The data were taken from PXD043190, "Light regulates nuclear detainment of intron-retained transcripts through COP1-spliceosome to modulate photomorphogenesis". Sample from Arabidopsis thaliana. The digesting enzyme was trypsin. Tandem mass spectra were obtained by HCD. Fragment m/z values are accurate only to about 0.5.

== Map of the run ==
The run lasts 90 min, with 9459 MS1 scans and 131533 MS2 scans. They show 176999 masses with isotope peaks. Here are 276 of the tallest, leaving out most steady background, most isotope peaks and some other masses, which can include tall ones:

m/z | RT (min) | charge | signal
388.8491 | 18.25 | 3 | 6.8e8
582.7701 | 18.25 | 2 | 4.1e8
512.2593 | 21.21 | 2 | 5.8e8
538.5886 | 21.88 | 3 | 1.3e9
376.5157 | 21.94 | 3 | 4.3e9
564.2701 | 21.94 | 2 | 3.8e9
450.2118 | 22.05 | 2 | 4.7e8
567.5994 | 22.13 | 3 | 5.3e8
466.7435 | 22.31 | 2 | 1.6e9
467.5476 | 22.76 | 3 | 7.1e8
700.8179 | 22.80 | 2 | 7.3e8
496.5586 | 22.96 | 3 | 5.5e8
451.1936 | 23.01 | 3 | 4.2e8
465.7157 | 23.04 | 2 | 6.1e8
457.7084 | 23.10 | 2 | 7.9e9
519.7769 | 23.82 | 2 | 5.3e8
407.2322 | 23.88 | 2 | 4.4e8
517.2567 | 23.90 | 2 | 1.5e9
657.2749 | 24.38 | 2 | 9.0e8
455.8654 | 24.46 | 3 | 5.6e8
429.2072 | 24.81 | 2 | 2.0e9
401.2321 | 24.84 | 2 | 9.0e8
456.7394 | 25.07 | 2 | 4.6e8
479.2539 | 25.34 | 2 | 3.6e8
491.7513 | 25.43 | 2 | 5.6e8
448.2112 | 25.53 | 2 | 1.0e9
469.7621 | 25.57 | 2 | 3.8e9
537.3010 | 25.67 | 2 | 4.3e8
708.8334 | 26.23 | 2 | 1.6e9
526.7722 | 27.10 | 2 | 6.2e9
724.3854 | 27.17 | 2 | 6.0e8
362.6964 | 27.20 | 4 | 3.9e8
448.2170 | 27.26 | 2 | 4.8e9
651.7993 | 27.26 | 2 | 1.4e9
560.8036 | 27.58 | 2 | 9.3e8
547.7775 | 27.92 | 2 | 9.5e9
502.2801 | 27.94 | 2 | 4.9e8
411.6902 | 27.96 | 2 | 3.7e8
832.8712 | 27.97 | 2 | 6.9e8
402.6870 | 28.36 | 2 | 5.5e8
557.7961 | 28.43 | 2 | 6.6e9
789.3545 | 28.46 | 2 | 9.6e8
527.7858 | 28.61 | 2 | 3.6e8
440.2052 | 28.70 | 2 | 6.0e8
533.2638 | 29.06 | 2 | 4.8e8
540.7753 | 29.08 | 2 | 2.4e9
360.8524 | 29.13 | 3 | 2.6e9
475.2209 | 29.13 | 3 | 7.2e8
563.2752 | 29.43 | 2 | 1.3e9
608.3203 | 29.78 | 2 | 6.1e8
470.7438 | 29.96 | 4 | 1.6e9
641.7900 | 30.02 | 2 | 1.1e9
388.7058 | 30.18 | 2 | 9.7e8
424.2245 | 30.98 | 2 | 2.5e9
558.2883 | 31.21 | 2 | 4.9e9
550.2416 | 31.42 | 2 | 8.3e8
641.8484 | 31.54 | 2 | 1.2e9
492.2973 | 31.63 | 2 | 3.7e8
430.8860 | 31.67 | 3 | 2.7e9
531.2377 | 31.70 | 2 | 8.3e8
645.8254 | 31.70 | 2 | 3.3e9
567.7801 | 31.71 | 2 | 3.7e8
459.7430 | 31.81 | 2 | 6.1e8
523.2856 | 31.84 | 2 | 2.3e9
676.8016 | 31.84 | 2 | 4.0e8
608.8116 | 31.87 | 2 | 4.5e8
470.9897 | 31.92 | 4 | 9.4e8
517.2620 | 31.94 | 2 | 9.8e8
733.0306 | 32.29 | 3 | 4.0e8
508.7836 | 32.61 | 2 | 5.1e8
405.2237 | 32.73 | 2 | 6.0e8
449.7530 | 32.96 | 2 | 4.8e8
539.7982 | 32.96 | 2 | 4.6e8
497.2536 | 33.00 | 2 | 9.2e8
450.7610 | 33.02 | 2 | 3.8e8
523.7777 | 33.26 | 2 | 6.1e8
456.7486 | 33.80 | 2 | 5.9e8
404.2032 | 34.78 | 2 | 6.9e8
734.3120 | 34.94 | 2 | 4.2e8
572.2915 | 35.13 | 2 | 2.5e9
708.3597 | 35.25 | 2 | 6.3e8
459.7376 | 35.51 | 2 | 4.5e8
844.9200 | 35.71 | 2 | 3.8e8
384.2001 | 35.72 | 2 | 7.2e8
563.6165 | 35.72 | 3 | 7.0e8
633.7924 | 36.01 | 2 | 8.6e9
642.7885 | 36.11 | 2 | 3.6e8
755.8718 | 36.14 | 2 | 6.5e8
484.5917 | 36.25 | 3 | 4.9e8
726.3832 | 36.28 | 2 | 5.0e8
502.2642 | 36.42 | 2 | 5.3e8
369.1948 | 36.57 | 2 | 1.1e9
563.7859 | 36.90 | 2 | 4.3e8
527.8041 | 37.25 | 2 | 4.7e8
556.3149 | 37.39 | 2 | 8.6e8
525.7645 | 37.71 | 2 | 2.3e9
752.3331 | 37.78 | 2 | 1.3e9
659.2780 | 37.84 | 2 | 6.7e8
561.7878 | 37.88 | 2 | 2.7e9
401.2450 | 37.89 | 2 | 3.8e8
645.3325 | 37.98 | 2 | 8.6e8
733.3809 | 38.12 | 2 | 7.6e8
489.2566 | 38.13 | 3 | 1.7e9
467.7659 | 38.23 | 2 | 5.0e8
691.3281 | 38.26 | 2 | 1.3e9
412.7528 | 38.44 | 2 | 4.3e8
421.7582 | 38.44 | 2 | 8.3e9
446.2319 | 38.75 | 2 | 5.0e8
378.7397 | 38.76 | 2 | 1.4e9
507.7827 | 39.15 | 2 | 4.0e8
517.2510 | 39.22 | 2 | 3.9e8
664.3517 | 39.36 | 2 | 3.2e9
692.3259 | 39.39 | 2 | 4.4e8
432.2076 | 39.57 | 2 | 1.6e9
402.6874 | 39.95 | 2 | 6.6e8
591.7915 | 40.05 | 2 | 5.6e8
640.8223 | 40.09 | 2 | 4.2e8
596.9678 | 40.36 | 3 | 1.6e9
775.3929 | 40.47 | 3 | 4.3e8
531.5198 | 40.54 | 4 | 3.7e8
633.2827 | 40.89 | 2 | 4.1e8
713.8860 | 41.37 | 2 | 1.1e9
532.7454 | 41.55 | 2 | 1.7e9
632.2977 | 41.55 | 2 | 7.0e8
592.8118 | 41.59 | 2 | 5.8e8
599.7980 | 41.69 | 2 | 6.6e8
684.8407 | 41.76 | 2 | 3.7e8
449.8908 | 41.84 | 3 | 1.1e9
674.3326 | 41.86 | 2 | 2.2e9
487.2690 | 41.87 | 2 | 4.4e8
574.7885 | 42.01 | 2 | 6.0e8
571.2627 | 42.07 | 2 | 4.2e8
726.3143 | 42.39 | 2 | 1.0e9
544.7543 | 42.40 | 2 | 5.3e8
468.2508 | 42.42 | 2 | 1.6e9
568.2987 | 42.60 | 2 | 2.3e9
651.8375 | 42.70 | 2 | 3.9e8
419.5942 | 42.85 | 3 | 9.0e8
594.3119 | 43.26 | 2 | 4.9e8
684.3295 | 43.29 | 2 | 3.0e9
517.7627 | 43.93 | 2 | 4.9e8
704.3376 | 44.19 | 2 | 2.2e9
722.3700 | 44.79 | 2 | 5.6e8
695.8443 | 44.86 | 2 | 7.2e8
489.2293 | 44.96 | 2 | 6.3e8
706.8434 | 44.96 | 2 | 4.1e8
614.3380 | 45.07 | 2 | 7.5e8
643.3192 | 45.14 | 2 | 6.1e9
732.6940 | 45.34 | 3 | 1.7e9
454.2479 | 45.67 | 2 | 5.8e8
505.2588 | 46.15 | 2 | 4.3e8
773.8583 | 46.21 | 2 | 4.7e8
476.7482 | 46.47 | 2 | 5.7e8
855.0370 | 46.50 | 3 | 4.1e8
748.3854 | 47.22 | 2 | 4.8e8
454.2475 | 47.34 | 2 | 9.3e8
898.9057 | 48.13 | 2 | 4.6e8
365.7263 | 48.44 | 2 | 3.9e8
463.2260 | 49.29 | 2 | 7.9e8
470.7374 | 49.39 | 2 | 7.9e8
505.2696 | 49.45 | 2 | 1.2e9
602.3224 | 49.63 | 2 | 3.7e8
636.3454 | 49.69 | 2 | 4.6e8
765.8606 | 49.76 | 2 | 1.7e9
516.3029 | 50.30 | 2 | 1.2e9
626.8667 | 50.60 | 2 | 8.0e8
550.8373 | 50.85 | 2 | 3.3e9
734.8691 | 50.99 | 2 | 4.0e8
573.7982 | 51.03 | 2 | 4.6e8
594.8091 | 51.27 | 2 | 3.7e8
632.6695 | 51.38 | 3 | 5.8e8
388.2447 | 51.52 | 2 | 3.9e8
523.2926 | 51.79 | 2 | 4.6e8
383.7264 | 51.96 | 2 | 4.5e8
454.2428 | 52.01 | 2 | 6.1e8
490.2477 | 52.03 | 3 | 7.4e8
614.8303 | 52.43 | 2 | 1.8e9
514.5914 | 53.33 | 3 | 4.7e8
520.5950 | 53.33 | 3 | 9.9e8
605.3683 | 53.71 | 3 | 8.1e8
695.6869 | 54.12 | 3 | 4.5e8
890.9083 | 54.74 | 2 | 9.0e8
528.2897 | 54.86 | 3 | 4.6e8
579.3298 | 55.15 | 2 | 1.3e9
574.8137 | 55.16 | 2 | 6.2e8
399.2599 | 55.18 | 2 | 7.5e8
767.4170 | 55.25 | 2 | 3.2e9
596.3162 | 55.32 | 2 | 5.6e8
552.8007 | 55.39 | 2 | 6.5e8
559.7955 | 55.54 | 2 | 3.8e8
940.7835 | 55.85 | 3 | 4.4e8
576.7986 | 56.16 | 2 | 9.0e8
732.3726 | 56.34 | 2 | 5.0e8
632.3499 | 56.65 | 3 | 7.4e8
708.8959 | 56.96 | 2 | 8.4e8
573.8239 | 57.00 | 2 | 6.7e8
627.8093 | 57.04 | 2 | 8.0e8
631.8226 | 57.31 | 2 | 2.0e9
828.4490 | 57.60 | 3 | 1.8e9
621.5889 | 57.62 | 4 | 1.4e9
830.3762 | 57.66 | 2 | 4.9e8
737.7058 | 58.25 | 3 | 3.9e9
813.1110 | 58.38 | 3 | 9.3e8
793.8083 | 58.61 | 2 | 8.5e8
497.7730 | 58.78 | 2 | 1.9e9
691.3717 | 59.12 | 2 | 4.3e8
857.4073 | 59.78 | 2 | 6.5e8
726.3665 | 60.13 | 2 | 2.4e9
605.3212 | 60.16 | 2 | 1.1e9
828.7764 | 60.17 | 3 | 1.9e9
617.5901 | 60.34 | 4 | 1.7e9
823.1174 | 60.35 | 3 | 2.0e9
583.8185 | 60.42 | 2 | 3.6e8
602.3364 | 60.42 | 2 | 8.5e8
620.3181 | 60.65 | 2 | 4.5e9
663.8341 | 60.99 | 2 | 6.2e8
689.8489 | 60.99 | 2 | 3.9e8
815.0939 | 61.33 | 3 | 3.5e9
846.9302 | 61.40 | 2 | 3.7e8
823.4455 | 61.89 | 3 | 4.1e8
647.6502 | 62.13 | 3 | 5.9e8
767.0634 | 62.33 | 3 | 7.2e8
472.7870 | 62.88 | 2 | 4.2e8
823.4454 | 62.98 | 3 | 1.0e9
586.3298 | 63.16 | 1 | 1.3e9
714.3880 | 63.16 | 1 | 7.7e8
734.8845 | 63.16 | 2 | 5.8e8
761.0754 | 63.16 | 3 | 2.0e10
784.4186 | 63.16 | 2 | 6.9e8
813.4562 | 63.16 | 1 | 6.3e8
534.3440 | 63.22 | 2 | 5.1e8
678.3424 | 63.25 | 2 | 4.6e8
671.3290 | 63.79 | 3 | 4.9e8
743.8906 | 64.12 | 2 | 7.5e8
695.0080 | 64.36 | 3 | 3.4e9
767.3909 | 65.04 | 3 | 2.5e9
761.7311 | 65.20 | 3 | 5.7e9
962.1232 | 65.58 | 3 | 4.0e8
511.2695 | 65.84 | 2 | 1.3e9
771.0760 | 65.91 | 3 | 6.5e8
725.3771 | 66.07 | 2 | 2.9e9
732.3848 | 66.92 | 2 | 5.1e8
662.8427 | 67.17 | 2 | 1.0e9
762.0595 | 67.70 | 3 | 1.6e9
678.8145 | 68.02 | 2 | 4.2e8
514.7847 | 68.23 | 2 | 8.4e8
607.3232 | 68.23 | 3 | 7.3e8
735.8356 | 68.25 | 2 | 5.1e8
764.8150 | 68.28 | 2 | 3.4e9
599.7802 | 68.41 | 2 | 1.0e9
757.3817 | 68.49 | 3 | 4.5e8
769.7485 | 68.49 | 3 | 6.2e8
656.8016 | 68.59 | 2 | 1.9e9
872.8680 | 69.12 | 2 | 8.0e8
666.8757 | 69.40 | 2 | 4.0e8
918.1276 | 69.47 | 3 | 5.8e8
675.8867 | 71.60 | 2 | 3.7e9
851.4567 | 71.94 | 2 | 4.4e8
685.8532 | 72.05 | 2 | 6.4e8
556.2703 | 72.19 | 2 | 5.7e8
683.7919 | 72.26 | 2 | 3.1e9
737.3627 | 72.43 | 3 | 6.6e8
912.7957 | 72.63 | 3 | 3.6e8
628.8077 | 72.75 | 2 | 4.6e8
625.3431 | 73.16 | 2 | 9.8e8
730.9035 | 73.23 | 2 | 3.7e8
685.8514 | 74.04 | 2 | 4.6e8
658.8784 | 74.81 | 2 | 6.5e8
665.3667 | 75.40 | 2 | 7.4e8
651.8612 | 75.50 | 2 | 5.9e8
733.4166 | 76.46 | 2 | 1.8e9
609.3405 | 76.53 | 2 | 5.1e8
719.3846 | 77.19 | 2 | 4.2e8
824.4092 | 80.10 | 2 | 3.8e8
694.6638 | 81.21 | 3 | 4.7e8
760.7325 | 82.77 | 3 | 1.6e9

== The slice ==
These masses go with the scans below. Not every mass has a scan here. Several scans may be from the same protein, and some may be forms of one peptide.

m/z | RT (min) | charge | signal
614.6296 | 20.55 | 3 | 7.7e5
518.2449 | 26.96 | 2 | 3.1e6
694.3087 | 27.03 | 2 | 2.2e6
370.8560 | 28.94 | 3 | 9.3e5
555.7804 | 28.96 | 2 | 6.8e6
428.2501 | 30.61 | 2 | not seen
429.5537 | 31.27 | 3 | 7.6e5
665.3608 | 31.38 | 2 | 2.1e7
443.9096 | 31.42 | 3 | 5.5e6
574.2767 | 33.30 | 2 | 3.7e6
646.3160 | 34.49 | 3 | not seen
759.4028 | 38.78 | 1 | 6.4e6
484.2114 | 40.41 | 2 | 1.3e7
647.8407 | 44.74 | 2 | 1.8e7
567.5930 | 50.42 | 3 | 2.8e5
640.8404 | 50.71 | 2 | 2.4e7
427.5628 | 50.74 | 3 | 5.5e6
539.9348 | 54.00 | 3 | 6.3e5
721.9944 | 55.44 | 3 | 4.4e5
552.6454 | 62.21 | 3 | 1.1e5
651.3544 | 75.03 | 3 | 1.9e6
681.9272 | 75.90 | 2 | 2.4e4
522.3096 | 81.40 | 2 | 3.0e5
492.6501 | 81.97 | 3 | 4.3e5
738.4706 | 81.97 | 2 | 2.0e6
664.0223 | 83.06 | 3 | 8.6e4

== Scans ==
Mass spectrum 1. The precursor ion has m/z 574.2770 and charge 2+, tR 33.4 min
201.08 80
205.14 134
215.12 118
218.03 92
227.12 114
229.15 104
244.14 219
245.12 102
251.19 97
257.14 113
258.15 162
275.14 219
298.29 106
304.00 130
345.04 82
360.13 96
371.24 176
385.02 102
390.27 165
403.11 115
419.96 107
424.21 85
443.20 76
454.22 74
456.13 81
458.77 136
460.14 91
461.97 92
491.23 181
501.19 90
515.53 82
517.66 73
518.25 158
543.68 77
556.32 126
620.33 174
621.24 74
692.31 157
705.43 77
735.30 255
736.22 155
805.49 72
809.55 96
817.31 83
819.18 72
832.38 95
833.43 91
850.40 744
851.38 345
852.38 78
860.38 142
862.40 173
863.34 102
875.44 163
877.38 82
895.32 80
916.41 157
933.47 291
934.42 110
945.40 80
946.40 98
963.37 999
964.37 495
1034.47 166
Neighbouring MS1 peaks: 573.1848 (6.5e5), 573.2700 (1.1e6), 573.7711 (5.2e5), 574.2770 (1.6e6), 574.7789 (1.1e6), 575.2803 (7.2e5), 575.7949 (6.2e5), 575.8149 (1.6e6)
Ranking:
* ALLDDETDQK (99%)
Protein: Serine carboxypeptidase-like 34 (SCPL34, Q0WPR4)
Peak assignments: 257.14 -> y2-H2O | 258.15 -> y2-NH3 | 275.14 -> y2 | 298.29 -> b3 | 390.27 -> y3 | 491.23 -> y4 | 620.33 -> y5 | 621.24 -> y5+i | 735.30 -> y6 | 736.22 -> y6+i | 850.40 -> y7 | 851.38 -> y7+i | 945.40 -> y8-H2O | 946.40 -> y8-NH3 | 963.37 -> y8 | 964.37 -> y8+i

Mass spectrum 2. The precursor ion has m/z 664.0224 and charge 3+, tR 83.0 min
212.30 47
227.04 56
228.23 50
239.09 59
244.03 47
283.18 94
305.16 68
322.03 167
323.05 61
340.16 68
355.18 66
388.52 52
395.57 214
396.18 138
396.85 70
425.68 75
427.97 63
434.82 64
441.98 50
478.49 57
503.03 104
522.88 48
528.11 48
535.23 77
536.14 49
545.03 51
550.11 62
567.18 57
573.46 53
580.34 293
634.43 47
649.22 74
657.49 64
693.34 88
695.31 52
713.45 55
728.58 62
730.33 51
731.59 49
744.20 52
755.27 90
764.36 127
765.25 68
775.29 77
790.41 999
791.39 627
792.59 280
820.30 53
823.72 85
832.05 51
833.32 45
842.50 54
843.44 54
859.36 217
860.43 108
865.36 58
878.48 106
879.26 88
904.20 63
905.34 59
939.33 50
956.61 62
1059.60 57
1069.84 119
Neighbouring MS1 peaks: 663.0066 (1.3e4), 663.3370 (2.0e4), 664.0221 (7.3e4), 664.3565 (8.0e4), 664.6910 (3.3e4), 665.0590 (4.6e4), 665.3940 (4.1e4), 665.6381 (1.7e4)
Ranking:
* ILFEETGSPLIPLEEFR (99%)
Protein: AT3G03270 protein (HRU1, Q8LFK2)
Peak assignments: 227.04 -> b2 | 305.16 -> y2-NH3 | 322.03 -> y2 | 395.57 -> y6^2 or b7^2 | 503.03 -> b4 | 580.34 -> y4 | 693.34 -> y5 | 790.41 -> y6 or b7 | 859.36 -> b8-H2O | 860.43 -> b8-H2O+i

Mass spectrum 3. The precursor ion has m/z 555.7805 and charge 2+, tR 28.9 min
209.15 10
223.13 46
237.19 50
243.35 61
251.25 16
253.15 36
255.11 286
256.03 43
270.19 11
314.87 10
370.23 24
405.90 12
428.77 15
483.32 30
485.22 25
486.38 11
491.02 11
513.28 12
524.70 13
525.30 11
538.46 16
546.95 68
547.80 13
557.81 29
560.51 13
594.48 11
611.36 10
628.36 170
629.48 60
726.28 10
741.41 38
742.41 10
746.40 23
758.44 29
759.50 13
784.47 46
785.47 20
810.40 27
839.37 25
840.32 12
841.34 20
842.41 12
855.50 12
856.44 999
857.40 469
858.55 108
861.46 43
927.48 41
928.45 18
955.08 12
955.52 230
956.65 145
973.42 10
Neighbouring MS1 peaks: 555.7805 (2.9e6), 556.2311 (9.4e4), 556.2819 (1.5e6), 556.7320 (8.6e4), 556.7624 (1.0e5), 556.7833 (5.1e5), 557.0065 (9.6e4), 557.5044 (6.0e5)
Ranking:
* LRENDLDVH (99%)
Protein: 26S proteasome non-ATPase regulatory subunit 7 homolog A (RPN8A, O24412) (or a close relative)
Peak assignments: 237.19 -> y2-H2O | 253.15 -> b2-NH3 | 255.11 -> y2 | 370.23 -> y3 | 483.32 -> y4 | 485.22 -> a4 | 546.95 -> precursor-H2O^2 | 628.36 -> b5 | 629.48 -> b5+i | 741.41 -> b6 | 742.41 -> b6+i | 839.37 -> b7-NH3 | 840.32 -> b7-NH3+i | 841.34 -> y7 | 842.41 -> y7+i | 856.44 -> b7 | 857.40 -> b7+i | 927.48 -> a8 | 955.52 -> b8 | 956.65 -> b8+i

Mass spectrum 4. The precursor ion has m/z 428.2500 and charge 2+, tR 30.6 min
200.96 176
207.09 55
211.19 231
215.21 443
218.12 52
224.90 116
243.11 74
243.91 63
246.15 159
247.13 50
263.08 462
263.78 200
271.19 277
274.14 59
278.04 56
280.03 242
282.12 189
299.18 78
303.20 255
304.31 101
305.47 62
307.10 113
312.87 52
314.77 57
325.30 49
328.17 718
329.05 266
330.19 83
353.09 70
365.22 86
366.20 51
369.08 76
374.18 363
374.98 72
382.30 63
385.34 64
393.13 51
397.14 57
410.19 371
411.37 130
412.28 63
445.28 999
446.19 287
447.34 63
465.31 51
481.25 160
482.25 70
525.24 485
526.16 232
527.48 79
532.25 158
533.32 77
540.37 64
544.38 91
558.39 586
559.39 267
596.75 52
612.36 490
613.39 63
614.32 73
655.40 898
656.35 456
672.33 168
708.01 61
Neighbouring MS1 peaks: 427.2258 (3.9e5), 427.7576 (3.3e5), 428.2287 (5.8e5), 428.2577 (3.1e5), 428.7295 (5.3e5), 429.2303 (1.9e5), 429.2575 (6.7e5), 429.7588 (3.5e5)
Ranking:
* EAPLAAGVK (99%)
Protein: Putative clathrin assembly protein At5g35200 (At5g35200, Q9LHS0)
Peak assignments: 200.96 -> b2 | 246.15 -> y2 | 303.20 -> y3 | 328.17 -> y7^2 | 374.18 -> y4 | 393.13 -> b4-H2O | 445.28 -> y5 | 446.19 -> y5+i | 482.25 -> b5 | 540.37 -> y6-H2O | 558.39 -> y6 | 559.39 -> y6+i | 655.40 -> y7 | 656.35 -> y7+i

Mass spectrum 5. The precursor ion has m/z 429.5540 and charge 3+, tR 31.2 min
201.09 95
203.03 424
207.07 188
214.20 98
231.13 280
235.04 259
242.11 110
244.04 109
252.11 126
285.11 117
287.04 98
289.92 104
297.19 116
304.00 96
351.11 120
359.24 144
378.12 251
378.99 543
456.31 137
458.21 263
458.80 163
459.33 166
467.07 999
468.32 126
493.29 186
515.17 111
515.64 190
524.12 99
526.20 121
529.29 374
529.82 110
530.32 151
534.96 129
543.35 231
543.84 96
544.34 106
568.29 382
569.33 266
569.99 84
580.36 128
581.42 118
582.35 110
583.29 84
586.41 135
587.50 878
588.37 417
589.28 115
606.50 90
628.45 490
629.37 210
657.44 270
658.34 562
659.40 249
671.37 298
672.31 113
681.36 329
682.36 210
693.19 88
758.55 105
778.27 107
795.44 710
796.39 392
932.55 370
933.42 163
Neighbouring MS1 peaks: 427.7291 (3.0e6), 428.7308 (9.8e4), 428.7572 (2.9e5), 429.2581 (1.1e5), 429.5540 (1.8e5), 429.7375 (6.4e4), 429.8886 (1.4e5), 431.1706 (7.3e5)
Ranking:
* LSGPHNITYER (99%)
Protein: E3 ubiquitin-protein ligase UPL4 (UPL4, Q9LYZ7)
Peak assignments: 201.09 -> b2 | 467.07 -> y7^2 or y3 | 543.84 -> y9^2 | 568.29 -> y4 | 587.50 -> y10^2 | 681.36 -> y5 | 795.44 -> y6 | 796.39 -> y6+i | 932.55 -> y7 | 933.42 -> y7+i

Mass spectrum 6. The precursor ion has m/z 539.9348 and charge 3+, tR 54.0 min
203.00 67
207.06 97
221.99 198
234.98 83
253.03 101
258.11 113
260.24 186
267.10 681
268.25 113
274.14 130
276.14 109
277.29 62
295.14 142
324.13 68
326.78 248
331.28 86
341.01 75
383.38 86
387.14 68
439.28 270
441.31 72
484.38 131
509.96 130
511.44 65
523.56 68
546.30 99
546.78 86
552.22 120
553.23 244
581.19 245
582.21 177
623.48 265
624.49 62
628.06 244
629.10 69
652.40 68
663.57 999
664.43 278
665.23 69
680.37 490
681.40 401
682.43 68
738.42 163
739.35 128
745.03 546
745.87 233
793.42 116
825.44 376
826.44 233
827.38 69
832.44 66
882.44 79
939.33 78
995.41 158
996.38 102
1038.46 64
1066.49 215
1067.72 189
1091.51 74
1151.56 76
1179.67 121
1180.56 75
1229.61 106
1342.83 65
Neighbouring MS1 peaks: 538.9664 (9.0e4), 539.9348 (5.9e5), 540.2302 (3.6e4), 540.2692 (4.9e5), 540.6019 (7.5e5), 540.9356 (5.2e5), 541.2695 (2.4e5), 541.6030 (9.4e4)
Ranking:
* AWDHAVISDALYEK (99%)
Protein: Serine carboxypeptidase-like 34 (SCPL34, Q0WPR4)
Peak assignments: 258.11 -> b2 | 276.14 -> y2 | 439.28 -> y3 | 552.22 -> y4 | 581.19 -> b5 | 623.48 -> y5 or y11^2 | 652.40 -> a6 | 680.37 -> b6 | 738.42 -> y6 | 793.42 -> b7 | 825.44 -> y7 | 826.44 -> y7+i | 995.41 -> b9 | 996.38 -> b9+i | 1066.49 -> b10 | 1091.51 -> y10-NH3 | 1179.67 -> b11 | 1180.56 -> b11+i | 1342.83 -> b12

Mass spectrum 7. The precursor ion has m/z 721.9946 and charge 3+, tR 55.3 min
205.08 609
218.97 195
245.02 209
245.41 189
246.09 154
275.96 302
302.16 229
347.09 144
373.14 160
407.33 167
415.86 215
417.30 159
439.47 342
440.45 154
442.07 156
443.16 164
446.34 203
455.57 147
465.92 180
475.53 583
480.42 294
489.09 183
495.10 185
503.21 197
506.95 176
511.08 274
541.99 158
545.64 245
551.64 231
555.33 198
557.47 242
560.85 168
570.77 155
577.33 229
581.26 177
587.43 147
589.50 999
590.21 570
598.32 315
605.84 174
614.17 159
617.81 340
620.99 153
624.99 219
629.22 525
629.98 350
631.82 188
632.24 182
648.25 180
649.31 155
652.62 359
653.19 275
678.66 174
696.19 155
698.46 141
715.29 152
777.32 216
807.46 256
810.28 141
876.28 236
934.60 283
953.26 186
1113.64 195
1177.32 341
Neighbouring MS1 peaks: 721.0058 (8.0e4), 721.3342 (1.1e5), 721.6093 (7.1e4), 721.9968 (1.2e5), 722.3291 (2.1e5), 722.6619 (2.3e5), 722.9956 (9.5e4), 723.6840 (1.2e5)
Ranking: no peptide assigned

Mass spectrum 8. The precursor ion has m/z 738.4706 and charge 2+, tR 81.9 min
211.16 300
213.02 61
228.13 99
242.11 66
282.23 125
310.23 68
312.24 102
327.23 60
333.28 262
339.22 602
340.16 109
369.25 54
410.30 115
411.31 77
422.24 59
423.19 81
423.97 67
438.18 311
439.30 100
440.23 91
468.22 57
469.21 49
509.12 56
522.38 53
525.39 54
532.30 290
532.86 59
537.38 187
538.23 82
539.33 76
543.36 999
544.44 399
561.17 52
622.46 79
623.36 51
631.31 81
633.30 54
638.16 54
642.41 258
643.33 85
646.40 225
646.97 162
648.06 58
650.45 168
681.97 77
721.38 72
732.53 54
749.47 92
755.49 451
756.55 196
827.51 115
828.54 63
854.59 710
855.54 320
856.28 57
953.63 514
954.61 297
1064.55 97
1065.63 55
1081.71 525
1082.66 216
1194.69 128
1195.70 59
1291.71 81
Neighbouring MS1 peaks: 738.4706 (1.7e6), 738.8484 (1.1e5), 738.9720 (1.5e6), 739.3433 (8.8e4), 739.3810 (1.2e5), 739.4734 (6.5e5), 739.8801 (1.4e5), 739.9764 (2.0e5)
Ranking:
* IAPIQVVIVPIWK (99%)
Protein: Proline--tRNA ligase, chloroplastic/mitochondrial (OVA6, Q9FYR6)
Peak assignments: 282.23 -> b3 | 333.28 -> y2 | 525.39 -> y4-H2O | 543.36 -> y4 | 544.44 -> y4+i | 622.46 -> b6 | 642.41 -> y5 | 643.33 -> y5+i | 646.40 -> y11^2 | 681.97 -> y12^2 | 721.38 -> b7 | 755.49 -> y6 | 756.55 -> y6+i | 854.59 -> y7 | 855.54 -> y7+i | 953.63 -> y8 | 954.61 -> y8+i | 1081.71 -> y9 | 1082.66 -> y9+i | 1194.69 -> y10 | 1195.70 -> y10+i | 1291.71 -> y11

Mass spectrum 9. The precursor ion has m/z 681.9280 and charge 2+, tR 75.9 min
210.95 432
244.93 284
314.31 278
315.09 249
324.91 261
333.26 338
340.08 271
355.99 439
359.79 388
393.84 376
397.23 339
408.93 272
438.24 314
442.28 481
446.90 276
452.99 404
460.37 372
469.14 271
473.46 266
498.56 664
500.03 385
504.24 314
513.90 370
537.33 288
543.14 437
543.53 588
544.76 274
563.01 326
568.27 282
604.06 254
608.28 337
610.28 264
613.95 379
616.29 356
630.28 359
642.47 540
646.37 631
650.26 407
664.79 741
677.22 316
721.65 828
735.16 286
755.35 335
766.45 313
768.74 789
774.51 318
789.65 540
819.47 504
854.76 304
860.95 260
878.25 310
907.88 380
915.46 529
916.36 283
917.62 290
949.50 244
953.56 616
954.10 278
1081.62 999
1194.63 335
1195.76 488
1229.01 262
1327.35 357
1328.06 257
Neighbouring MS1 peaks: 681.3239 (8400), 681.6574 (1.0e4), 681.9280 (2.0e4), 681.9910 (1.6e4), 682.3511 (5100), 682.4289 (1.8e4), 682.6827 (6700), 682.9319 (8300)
Compared with scan 8, the neutral mass is about 113.09 Da lighter. Shared peaks include scan 8's y4, y5, y6, y7, y8, y9, y10 and y11^2. Shifted by that mass: that scan's b7 to 608.28 (b6 here).
Ranking:
* APIQVVIVPIWK (99%)
Protein: Proline--tRNA ligase, chloroplastic/mitochondrial (OVA6, Q9FYR6)
Peak assignments: 333.26 -> y2 | 543.53 -> y4 | 608.28 -> b6 | 642.47 -> y5 | 646.37 -> y11^2 | 721.65 -> b7 | 755.35 -> y6 | 854.76 -> y7 | 917.62 -> b9 | 953.56 -> y8 | 1081.62 -> y9 | 1194.63 -> y10

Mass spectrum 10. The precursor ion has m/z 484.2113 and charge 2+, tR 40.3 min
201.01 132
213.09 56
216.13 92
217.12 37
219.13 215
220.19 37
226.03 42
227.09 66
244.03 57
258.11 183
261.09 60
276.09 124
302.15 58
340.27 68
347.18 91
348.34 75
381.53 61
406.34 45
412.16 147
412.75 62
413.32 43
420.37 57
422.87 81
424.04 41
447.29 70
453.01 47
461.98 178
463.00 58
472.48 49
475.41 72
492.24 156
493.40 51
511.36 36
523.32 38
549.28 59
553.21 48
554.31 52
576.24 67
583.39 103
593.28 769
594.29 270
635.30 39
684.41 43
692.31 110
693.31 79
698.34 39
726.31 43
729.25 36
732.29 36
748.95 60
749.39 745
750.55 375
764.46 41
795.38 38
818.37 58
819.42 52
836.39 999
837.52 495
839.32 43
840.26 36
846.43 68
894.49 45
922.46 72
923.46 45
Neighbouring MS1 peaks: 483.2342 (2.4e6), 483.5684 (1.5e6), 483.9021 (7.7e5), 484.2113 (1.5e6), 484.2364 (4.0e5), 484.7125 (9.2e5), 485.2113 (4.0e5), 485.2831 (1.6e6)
Ranking:
* MSGGGGSQSSL (95%)
Protein: Putative clathrin assembly protein At5g35200 (At5g35200, Q9LHS0)
Peak assignments: 201.01 -> b2-H2O | 219.13 -> b2 or y2 | 258.11 -> b3-H2O | 276.09 -> b3 | 447.29 -> b6 | 635.30 -> y7 | 692.31 -> y8 | 749.39 -> y9 | 750.55 -> y9+i | 836.39 -> y10 | 837.52 -> y10+i

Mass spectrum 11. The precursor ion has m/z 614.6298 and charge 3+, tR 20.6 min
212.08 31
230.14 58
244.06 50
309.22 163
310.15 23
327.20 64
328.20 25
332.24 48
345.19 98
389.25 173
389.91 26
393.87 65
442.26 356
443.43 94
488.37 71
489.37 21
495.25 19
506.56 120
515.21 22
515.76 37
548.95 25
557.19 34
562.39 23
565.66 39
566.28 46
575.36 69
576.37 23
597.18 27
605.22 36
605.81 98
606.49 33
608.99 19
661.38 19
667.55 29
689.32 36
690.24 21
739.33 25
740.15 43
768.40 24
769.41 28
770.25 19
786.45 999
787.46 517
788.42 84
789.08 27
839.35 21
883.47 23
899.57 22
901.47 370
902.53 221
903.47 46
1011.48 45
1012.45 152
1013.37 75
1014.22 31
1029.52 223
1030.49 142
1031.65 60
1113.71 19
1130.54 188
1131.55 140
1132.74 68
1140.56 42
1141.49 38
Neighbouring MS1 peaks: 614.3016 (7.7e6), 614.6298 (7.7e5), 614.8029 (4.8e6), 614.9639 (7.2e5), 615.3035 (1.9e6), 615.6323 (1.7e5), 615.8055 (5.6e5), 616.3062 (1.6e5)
Ranking:
* SESRGYEM(+15.99)PPSSGTLPK selected as M+3 (98%)
Protein: Uncharacterized protein F14F8_60 (F14F8_60, Q9LFV8)
Peak assignments: 244.06 -> y2 | 345.19 -> y7^2 | 393.87 -> y8^2 | 442.26 -> y9^2 | 515.21 -> y5 | 515.76 -> y10^2 | 689.32 -> y7 | 786.45 -> y8 | 787.46 -> y8+i | 883.47 -> y9 | 1012.45 -> y10-H2O | 1013.37 -> y10-H2O+i

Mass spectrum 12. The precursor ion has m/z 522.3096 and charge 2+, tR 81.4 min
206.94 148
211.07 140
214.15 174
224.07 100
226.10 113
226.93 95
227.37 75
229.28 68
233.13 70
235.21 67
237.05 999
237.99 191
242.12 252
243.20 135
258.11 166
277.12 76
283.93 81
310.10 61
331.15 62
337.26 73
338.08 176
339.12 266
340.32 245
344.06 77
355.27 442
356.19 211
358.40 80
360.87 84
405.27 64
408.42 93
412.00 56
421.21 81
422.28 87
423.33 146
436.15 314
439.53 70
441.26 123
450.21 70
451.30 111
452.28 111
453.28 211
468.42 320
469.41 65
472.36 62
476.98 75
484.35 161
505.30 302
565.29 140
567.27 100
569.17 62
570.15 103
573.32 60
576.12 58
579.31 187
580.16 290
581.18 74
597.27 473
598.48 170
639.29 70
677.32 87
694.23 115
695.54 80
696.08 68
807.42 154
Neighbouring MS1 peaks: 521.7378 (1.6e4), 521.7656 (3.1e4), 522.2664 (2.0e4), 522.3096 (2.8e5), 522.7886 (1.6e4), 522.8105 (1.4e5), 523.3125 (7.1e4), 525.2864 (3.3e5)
Ranking:
* QILIEPIFA (98%)
Protein: Photosystem I P700 chlorophyll a apoprotein A2 (psaB, P56767)
Peak assignments: 214.15 -> a2 | 224.07 -> b2-H2O | 237.05 -> y2 | 242.12 -> b2 | 337.26 -> b3-H2O | 338.08 -> b3-NH3 | 355.27 -> b3 | 450.21 -> b4-H2O | 451.30 -> b4-NH3 | 468.42 -> b4 | 469.41 -> b4+i | 579.31 -> b5-H2O | 597.27 -> b5 | 677.32 -> b6-NH3 | 807.42 -> b7

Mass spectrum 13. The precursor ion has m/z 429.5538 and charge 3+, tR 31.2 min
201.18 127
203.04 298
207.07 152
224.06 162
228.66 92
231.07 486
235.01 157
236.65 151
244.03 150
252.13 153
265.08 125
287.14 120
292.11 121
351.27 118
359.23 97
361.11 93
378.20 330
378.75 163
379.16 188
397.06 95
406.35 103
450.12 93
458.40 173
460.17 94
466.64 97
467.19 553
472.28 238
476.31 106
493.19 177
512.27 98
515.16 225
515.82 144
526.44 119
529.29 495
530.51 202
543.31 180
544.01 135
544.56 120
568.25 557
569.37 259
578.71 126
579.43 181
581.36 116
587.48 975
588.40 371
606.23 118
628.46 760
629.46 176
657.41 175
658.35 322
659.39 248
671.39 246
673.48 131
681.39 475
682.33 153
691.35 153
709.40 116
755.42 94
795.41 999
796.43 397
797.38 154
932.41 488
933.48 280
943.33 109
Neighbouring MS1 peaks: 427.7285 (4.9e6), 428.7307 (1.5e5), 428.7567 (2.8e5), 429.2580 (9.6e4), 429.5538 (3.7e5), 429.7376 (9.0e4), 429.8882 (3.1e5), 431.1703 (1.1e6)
The same precursor as scan 5 and at about the same time. Recurring here: scan 5's b2, y4, y5, y6, y7, y9^2 and y10^2.
Ranking:
* LSGPHNITYER (99%)
Protein: E3 ubiquitin-protein ligase UPL4 (UPL4, Q9LYZ7)
Peak assignments: 201.18 -> b2 | 287.14 -> y2-NH3 | 351.27 -> b7-H2O^2 | 466.64 -> y7^2 | 467.19 -> y3 | 515.16 -> y8^2 | 544.01 -> y9^2 | 568.25 -> y4 | 569.37 -> y4+i | 587.48 -> y10^2 | 606.23 -> b6 | 681.39 -> y5 | 682.33 -> y5+i | 795.41 -> y6 | 796.43 -> y6+i | 932.41 -> y7 | 933.48 -> y7+i

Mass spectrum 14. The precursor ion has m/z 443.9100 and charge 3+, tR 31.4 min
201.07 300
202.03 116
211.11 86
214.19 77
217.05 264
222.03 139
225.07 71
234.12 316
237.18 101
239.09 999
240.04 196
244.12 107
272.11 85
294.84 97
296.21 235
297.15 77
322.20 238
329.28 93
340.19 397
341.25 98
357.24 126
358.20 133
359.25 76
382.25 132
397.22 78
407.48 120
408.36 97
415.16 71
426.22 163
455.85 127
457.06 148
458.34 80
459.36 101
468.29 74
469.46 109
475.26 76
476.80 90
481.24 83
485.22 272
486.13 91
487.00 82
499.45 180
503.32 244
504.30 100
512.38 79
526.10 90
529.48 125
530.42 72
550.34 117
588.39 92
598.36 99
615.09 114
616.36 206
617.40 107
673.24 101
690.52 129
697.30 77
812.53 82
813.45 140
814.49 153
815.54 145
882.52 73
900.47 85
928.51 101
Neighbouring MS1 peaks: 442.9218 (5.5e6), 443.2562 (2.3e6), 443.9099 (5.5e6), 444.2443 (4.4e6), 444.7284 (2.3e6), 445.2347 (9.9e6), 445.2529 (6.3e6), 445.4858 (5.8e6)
Ranking:
* THTYIGKPVVTN (99%)
Protein: Large ribosomal subunit protein bL21c (RPL21, P51412)
Peak assignments: 211.11 -> a2 | 234.12 -> y2 | 239.09 -> b2 | 322.20 -> b3-H2O | 329.28 -> y6^2 | 340.19 -> b3 | 358.20 -> y7^2 | 415.16 -> y4-NH3 | 475.26 -> a4 | 485.22 -> b4-H2O | 486.13 -> b4-H2O+i | 499.45 -> b9^2 | 503.32 -> b4 | 504.30 -> b4+i | 512.38 -> y5-NH3 | 588.39 -> a5 | 598.36 -> b5-H2O | 615.09 -> y11^2 | 616.36 -> b5 | 617.40 -> b5+i

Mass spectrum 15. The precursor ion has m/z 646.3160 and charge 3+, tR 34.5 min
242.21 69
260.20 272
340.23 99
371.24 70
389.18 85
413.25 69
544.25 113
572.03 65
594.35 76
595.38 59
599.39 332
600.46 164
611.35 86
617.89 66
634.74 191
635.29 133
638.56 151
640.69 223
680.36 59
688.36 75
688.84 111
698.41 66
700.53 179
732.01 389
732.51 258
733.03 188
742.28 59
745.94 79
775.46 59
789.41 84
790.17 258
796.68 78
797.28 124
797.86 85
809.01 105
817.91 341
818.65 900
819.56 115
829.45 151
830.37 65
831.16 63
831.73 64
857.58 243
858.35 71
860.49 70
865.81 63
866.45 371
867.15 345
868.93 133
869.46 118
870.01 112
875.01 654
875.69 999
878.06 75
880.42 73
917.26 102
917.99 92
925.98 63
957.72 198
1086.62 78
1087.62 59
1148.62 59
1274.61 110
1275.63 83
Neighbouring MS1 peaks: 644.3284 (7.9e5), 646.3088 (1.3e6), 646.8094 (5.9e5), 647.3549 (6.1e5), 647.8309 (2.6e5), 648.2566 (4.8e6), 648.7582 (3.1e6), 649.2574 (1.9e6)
Ranking:
* STNGDSTSTEKETPIELK (99%)
Protein: 3-hydroxyacyl-[acyl-carrier-protein] dehydratase (At2g22230, Q9SIE3)
Peak assignments: 242.21 -> y2-H2O | 260.20 -> y2 | 371.24 -> y3-H2O | 389.18 -> y3 | 544.25 -> b6-H2O or y9^2 | 594.35 -> y10^2 | 599.39 -> y5 | 600.46 -> y5+i | 635.29 -> a7 | 640.69 -> precursor-H2O^3 | 688.84 -> y12^2 | 700.53 -> y6 | 732.01 -> y13^2 | 789.41 -> y14^2 | 809.01 -> y15-H2O^2 | 817.91 -> y15^2 | 829.45 -> y7 | 875.01 -> y16^2 | 1086.62 -> y9 | 1087.62 -> y9+i | 1274.61 -> y11 | 1275.63 -> y11+i

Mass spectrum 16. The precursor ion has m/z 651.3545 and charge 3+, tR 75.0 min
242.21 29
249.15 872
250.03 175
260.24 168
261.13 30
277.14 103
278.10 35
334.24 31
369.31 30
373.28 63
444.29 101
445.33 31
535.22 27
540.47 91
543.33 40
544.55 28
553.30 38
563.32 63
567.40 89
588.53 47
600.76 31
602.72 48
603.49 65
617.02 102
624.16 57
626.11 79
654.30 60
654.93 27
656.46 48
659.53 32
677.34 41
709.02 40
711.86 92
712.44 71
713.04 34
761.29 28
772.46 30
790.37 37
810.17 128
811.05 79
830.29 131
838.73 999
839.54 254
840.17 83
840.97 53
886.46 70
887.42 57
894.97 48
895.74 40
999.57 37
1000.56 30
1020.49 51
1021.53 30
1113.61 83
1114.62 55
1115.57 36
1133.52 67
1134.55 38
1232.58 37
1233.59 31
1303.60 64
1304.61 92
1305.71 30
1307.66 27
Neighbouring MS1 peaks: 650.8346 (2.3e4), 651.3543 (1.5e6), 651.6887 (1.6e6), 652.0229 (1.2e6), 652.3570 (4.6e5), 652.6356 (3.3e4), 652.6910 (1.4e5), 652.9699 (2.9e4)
Ranking:
* YIGPVDGHNIDDLVAILK (99%)
Protein: 1-deoxy-D-xylulose-5-phosphate synthase, chloroplastic (DXS, Q38854)
Peak assignments: 242.21 -> y2-H2O | 249.15 -> a2 | 260.24 -> y2 | 277.14 -> b2 | 334.24 -> b3 | 373.28 -> y3 | 444.29 -> y4 | 445.33 -> y4+i | 540.47 -> y15^3 | 543.33 -> y5 | 617.02 -> y11-H2O^2 | 654.30 -> y12^2 | 656.46 -> y6 | 711.86 -> y13^2 | 790.37 -> b15^2 | 810.17 -> y15^2 | 838.73 -> y16^2 | 999.57 -> y9 | 1000.56 -> y9+i | 1113.61 -> y10 | 1114.62 -> y10+i | 1307.66 -> y12

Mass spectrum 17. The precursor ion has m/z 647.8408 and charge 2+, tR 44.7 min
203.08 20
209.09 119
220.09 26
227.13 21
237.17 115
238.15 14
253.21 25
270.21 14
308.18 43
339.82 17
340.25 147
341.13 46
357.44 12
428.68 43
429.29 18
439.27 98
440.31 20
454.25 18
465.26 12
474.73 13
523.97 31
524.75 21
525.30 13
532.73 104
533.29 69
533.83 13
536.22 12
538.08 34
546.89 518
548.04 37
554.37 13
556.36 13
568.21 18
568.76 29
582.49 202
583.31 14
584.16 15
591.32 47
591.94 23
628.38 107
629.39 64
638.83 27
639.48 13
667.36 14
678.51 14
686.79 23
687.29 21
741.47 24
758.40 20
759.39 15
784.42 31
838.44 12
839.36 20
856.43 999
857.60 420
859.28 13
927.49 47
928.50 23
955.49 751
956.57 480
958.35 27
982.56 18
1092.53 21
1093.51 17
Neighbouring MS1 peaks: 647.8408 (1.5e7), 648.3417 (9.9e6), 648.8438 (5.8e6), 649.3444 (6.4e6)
Compared with scan 3, the neutral mass is about 184.12 Da heavier. Recurring here: that scan's b5, b6, b7 and b8. Shifted by that mass: scan 3's y2 to 439.27 (y4 here).
Ranking:
* LRENDLDVHAL (99%)
Protein: 26S proteasome non-ATPase regulatory subunit 7 homolog A (RPN8A, O24412) (or a close relative)
Peak assignments: 203.08 -> y2 | 253.21 -> b2-NH3 | 340.25 -> y3 | 428.68 -> b7^2 | 439.27 -> y4 | 440.31 -> y4+i | 546.89 -> b9^2 | 582.49 -> b10^2 or y10-H2O^2 | 591.32 -> y10^2 | 628.38 -> b5 | 638.83 -> precursor-H2O^2 | 741.47 -> b6 | 839.36 -> b7-NH3 | 856.43 -> b7 | 857.60 -> b7+i | 927.49 -> a8 | 955.49 -> b8 | 956.57 -> b8+i | 1092.53 -> b9 | 1093.51 -> b9+i

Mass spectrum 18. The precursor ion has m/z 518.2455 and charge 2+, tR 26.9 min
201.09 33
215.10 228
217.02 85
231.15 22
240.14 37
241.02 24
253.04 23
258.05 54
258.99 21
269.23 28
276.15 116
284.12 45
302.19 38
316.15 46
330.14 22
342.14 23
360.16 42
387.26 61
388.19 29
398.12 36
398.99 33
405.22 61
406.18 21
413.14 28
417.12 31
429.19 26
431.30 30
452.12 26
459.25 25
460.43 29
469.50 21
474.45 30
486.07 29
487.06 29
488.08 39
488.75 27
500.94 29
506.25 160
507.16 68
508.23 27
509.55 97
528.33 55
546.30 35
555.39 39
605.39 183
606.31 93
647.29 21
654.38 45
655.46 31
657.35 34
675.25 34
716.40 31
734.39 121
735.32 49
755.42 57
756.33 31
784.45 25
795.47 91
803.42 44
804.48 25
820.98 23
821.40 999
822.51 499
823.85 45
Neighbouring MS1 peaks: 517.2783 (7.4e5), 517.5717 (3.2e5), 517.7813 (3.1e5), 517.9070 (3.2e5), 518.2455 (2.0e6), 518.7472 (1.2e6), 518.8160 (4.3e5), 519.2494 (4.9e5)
Ranking:
* DVSEVTEEK (99%)
Protein: Large ribosomal subunit protein bL21c (RPL21, P51412)
Peak assignments: 215.10 -> b2 | 276.15 -> y2 | 284.12 -> b3-H2O | 302.19 -> b3 | 405.22 -> y3 | 406.18 -> y3+i | 413.14 -> b4-H2O | 506.25 -> y4 | 507.16 -> y4+i | 509.55 -> precursor-H2O^2 | 605.39 -> y5 | 606.31 -> y5+i | 716.40 -> y6-H2O | 734.39 -> y6 | 735.32 -> y6+i | 803.42 -> y7-H2O | 804.48 -> y7-H2O+i | 821.40 -> y7 | 822.51 -> y7+i

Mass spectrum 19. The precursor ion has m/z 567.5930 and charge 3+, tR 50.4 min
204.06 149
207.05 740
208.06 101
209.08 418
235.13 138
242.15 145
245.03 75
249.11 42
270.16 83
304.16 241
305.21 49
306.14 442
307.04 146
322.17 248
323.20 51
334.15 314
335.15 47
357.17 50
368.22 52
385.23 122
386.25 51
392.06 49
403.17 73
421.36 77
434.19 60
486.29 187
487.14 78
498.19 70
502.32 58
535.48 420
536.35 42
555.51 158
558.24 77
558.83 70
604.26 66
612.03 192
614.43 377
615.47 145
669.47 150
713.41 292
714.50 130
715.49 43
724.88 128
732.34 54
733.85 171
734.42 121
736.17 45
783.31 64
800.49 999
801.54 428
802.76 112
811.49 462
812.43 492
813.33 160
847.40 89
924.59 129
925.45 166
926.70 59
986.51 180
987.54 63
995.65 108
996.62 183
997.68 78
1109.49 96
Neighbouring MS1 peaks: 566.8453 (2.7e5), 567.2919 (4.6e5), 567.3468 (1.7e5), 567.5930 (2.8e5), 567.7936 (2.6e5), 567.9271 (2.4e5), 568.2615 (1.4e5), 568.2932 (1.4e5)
Ranking:
* SFEDIDFDKDDAVGK (99%)
Protein: Sodium/calcium exchanger NCL (NCL, Q8L636)
Peak assignments: 204.06 -> y2 | 207.05 -> a2 | 235.13 -> b2 | 357.17 -> y4-NH3 | 555.51 -> y10^2 | 604.26 -> y6 | 612.03 -> y11^2 | 669.47 -> y12^2 | 724.88 -> y13-H2O^2 | 732.34 -> y7 | 733.85 -> y13^2 | 847.40 -> y8 | 1109.49 -> y10

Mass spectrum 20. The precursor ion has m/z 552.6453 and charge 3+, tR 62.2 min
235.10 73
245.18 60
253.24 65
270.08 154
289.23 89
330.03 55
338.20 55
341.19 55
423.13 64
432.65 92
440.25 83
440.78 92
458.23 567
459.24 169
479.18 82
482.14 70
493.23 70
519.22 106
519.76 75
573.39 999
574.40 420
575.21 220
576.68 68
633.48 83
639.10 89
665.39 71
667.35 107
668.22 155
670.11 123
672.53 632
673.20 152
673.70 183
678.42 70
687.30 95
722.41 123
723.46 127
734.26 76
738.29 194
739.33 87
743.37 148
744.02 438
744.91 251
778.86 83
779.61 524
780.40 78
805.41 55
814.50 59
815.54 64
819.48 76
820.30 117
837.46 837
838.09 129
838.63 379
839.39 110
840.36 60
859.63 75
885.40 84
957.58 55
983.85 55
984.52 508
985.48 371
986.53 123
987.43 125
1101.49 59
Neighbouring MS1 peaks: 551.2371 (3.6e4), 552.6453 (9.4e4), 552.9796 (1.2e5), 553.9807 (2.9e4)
Ranking:
* VALRPGAGDFVN(+0.98)GILR (90%)
Protein: SAM-dependent MTase RsmB/NOP-type domain-containing protein (Q9LK54)
Peak assignments: 440.25 -> b4 | 458.23 -> y4 | 459.24 -> y4+i | 493.23 -> b10^2 | 573.39 -> y5 | 574.40 -> y5+i | 665.39 -> b7 | 672.53 -> y6 | 687.30 -> y13^2 | 722.41 -> b8 | 743.37 -> y14^2 | 778.86 -> y15^2 | 837.46 -> b9 | 984.52 -> b10 | 985.48 -> b10+i

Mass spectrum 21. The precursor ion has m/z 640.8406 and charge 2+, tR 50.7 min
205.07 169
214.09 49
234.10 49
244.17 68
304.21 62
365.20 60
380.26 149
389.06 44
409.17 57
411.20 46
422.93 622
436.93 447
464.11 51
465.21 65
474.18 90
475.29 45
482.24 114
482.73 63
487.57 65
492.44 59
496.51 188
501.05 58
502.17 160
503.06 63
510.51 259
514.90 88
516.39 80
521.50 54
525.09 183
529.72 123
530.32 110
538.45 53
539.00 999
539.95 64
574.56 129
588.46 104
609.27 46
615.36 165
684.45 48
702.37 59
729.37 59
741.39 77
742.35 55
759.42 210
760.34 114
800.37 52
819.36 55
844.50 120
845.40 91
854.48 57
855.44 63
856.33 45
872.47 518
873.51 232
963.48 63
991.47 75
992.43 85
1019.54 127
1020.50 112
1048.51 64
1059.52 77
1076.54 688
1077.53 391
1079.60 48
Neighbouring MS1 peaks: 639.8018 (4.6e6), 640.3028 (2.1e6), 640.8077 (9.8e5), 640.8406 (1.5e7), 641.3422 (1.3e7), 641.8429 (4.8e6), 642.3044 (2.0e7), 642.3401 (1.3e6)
Ranking:
* LNHHLSGLFGVS (99%)
Protein: Photosystem I P700 chlorophyll a apoprotein A2 (psaB, P56767)
Peak assignments: 205.07 -> y2 | 244.17 -> y3-H2O | 365.20 -> b3 | 380.26 -> b7^2 | 409.17 -> y4 | 436.93 -> b8^2 | 474.18 -> a4 | 502.17 -> b4 | 503.06 -> b4+i | 510.51 -> b9^2 | 539.00 -> b10^2 | 588.46 -> b11^2 | 615.36 -> b5 | 684.45 -> b6-H2O | 702.37 -> b6 | 741.39 -> b7-H2O | 759.42 -> b7 | 760.34 -> b7+i | 844.50 -> a8 | 854.48 -> b8-H2O | 855.44 -> b8-NH3 | 856.33 -> b8-NH3+i | 872.47 -> b8 | 873.51 -> b8+i | 1019.54 -> b9 | 1059.52 -> b10-NH3 | 1076.54 -> b10 | 1077.53 -> b10+i

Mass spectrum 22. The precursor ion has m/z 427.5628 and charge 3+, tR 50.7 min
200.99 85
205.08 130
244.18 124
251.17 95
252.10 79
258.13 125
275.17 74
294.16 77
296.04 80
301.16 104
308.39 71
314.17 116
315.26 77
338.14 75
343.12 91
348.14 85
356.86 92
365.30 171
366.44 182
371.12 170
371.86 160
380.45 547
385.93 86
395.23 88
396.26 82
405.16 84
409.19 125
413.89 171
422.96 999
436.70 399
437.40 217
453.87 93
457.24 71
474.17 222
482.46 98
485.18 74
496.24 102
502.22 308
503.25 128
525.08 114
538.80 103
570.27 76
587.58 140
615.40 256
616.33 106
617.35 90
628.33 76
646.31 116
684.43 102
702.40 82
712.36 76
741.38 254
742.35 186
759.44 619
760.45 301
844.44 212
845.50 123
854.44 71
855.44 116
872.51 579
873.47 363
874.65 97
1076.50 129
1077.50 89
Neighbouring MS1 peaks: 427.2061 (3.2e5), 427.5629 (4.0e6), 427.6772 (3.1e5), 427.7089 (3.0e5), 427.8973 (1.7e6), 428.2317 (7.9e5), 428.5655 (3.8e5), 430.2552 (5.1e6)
The same neutral mass as scan 21, at another charge and at about the same time. Recurring here: that scan's b7, b7^2, b8, b8^2, b10, b10^2, y2 and y4.
Ranking:
* LNHHLSGLFGVS (99%)
Protein: Photosystem I P700 chlorophyll a apoprotein A2 (psaB, P56767)
Peak assignments: 205.08 -> y2 | 244.18 -> y3-H2O | 308.39 -> b5^2 | 348.14 -> b3-NH3 | 365.30 -> b3 | 380.45 -> b7^2 | 409.19 -> y4 | 436.70 -> b8^2 | 485.18 -> b4-NH3 | 502.22 -> b4 | 503.25 -> b4+i | 538.80 -> b10^2 | 615.40 -> b5 | 616.33 -> b5+i | 702.40 -> b6 | 741.38 -> b7-H2O | 759.44 -> b7 | 760.45 -> b7+i | 854.44 -> b8-H2O | 872.51 -> b8 | 873.47 -> b8+i | 1076.50 -> b10 | 1077.50 -> b10+i

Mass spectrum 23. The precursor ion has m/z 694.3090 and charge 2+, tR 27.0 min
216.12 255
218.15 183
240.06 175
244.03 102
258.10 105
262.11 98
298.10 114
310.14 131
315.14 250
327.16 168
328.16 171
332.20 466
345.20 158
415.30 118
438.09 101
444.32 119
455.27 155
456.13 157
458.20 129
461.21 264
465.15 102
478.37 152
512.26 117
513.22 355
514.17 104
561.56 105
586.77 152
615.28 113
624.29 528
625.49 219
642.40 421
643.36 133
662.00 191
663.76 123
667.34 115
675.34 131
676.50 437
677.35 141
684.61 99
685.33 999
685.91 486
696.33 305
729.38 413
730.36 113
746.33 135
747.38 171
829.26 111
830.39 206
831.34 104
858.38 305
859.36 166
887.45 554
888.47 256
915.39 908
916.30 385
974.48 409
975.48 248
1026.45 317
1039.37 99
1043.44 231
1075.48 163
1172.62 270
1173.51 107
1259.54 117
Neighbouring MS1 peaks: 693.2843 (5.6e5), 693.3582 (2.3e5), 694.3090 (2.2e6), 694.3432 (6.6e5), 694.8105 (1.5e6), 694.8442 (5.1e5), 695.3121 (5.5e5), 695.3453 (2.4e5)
Ranking:
* QSEQGYAYENAK (99%)
Protein: At1g29350/F15D2_27 (Q8W0Z3)
Peak assignments: 216.12 -> b2 | 218.15 -> y2 | 315.14 -> y3-NH3 | 327.16 -> b3-H2O | 328.16 -> b3-NH3 | 332.20 -> y3 | 345.20 -> b3 | 455.27 -> b4-H2O | 456.13 -> b4-NH3 | 458.20 -> y8^2 | 461.21 -> y4 | 512.26 -> b5-H2O | 513.22 -> b5-NH3 | 514.17 -> b5-NH3+i | 586.77 -> y10^2 | 624.29 -> y5 | 675.34 -> b6-H2O | 685.33 -> precursor-H2O^2 | 746.33 -> b7-H2O | 747.38 -> b7-NH3 | 858.38 -> y7 | 859.36 -> y7+i | 915.39 -> y8 | 916.30 -> y8+i | 1026.45 -> y9-NH3 | 1039.37 -> b9-NH3 | 1043.44 -> y9 | 1172.62 -> y10 | 1173.51 -> y10+i | 1259.54 -> y11

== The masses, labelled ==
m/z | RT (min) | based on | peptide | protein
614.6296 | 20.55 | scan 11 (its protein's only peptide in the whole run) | SESRGYEM(+15.99)PPSSGTLPK selected as M+3 | Uncharacterized protein F14F8_60 (Q9LFV8) (rests on one peptide)
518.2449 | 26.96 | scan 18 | DVSEVTEEK | RPL21
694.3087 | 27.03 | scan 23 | QSEQGYAYENAK | At1g29350/F15D2_27 (Q8W0Z3)
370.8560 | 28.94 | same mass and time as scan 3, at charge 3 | LRENDLDVH | RPN8A (or a close relative)
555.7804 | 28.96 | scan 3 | LRENDLDVH | RPN8A (or a close relative)
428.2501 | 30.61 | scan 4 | EAPLAAGVK | At5g35200
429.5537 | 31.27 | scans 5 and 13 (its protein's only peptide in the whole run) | LSGPHNITYER | UPL4 (rests on one peptide)
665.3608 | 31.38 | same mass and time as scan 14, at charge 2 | THTYIGKPVVTN | RPL21
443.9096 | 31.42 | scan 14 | THTYIGKPVVTN | RPL21
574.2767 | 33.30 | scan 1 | ALLDDETDQK | SCPL34
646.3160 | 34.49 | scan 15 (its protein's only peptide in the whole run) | STNGDSTSTEKETPIELK | 3-hydroxyacyl-[acyl-carrier-protein] dehydratase (Q9SIE3) (rests on one peptide)
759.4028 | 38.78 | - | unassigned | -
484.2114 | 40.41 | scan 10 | MSGGGGSQSSL | At5g35200
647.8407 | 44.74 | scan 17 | LRENDLDVHAL | RPN8A (or a close relative)
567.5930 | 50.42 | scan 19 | SFEDIDFDKDDAVGK | NCL
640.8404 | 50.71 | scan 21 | LNHHLSGLFGVS | psaB
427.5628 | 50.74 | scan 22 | LNHHLSGLFGVS | psaB
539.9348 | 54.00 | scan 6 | AWDHAVISDALYEK | SCPL34
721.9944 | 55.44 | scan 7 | unassigned | -
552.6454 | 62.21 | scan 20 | VALRPGAGDFVN(+0.98)GILR | SAM-dependent MTase RsmB/NOP-type domain-containing protein (Q9LK54)
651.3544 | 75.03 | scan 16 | YIGPVDGHNIDDLVAILK | DXS
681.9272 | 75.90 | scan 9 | APIQVVIVPIWK | OVA6
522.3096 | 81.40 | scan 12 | QILIEPIFA | psaB
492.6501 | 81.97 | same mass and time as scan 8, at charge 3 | IAPIQVVIVPIWK | OVA6
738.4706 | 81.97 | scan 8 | IAPIQVVIVPIWK | OVA6
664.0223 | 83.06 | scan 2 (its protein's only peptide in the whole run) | ILFEETGSPLIPLEEFR | HRU1 (rests on one peptide)

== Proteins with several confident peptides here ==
- Scans 1 and 6: 2 peptides of Serine carboxypeptidase-like 34 (SCPL34, Q0WPR4). These scans cover residues 236-245 and 251-264 of its 499 residues.
- Scans 3 and 17: 2 peptides of 26S proteasome non-ATPase regulatory subunit 7 homolog A (RPN8A, O24412). These scans cover residues 108-118 of its 308 residues. Each could also come from a close relative.
- Scans 4 and 10: 2 peptides of Putative clathrin assembly protein At5g35200 (At5g35200, Q9LHS0). These scans cover residues 1-11 and 302-310 of its 544 residues.
- Scans 8 and 9: 2 peptides of Proline--tRNA ligase, chloroplastic/mitochondrial (OVA6, Q9FYR6). These scans cover residues 344-356 of its 543 residues.
- Scans 12, 21 and 22: 2 peptides of Photosystem I P700 chlorophyll a apoprotein A2 (psaB, P56767). These scans cover residues 175-186 and 452-460 of its 734 residues.
- Scans 14 and 18: 2 peptides of Large ribosomal subunit protein bL21c (RPL21, P51412). These scans cover residues 86-94 and 145-156 of its 220 residues.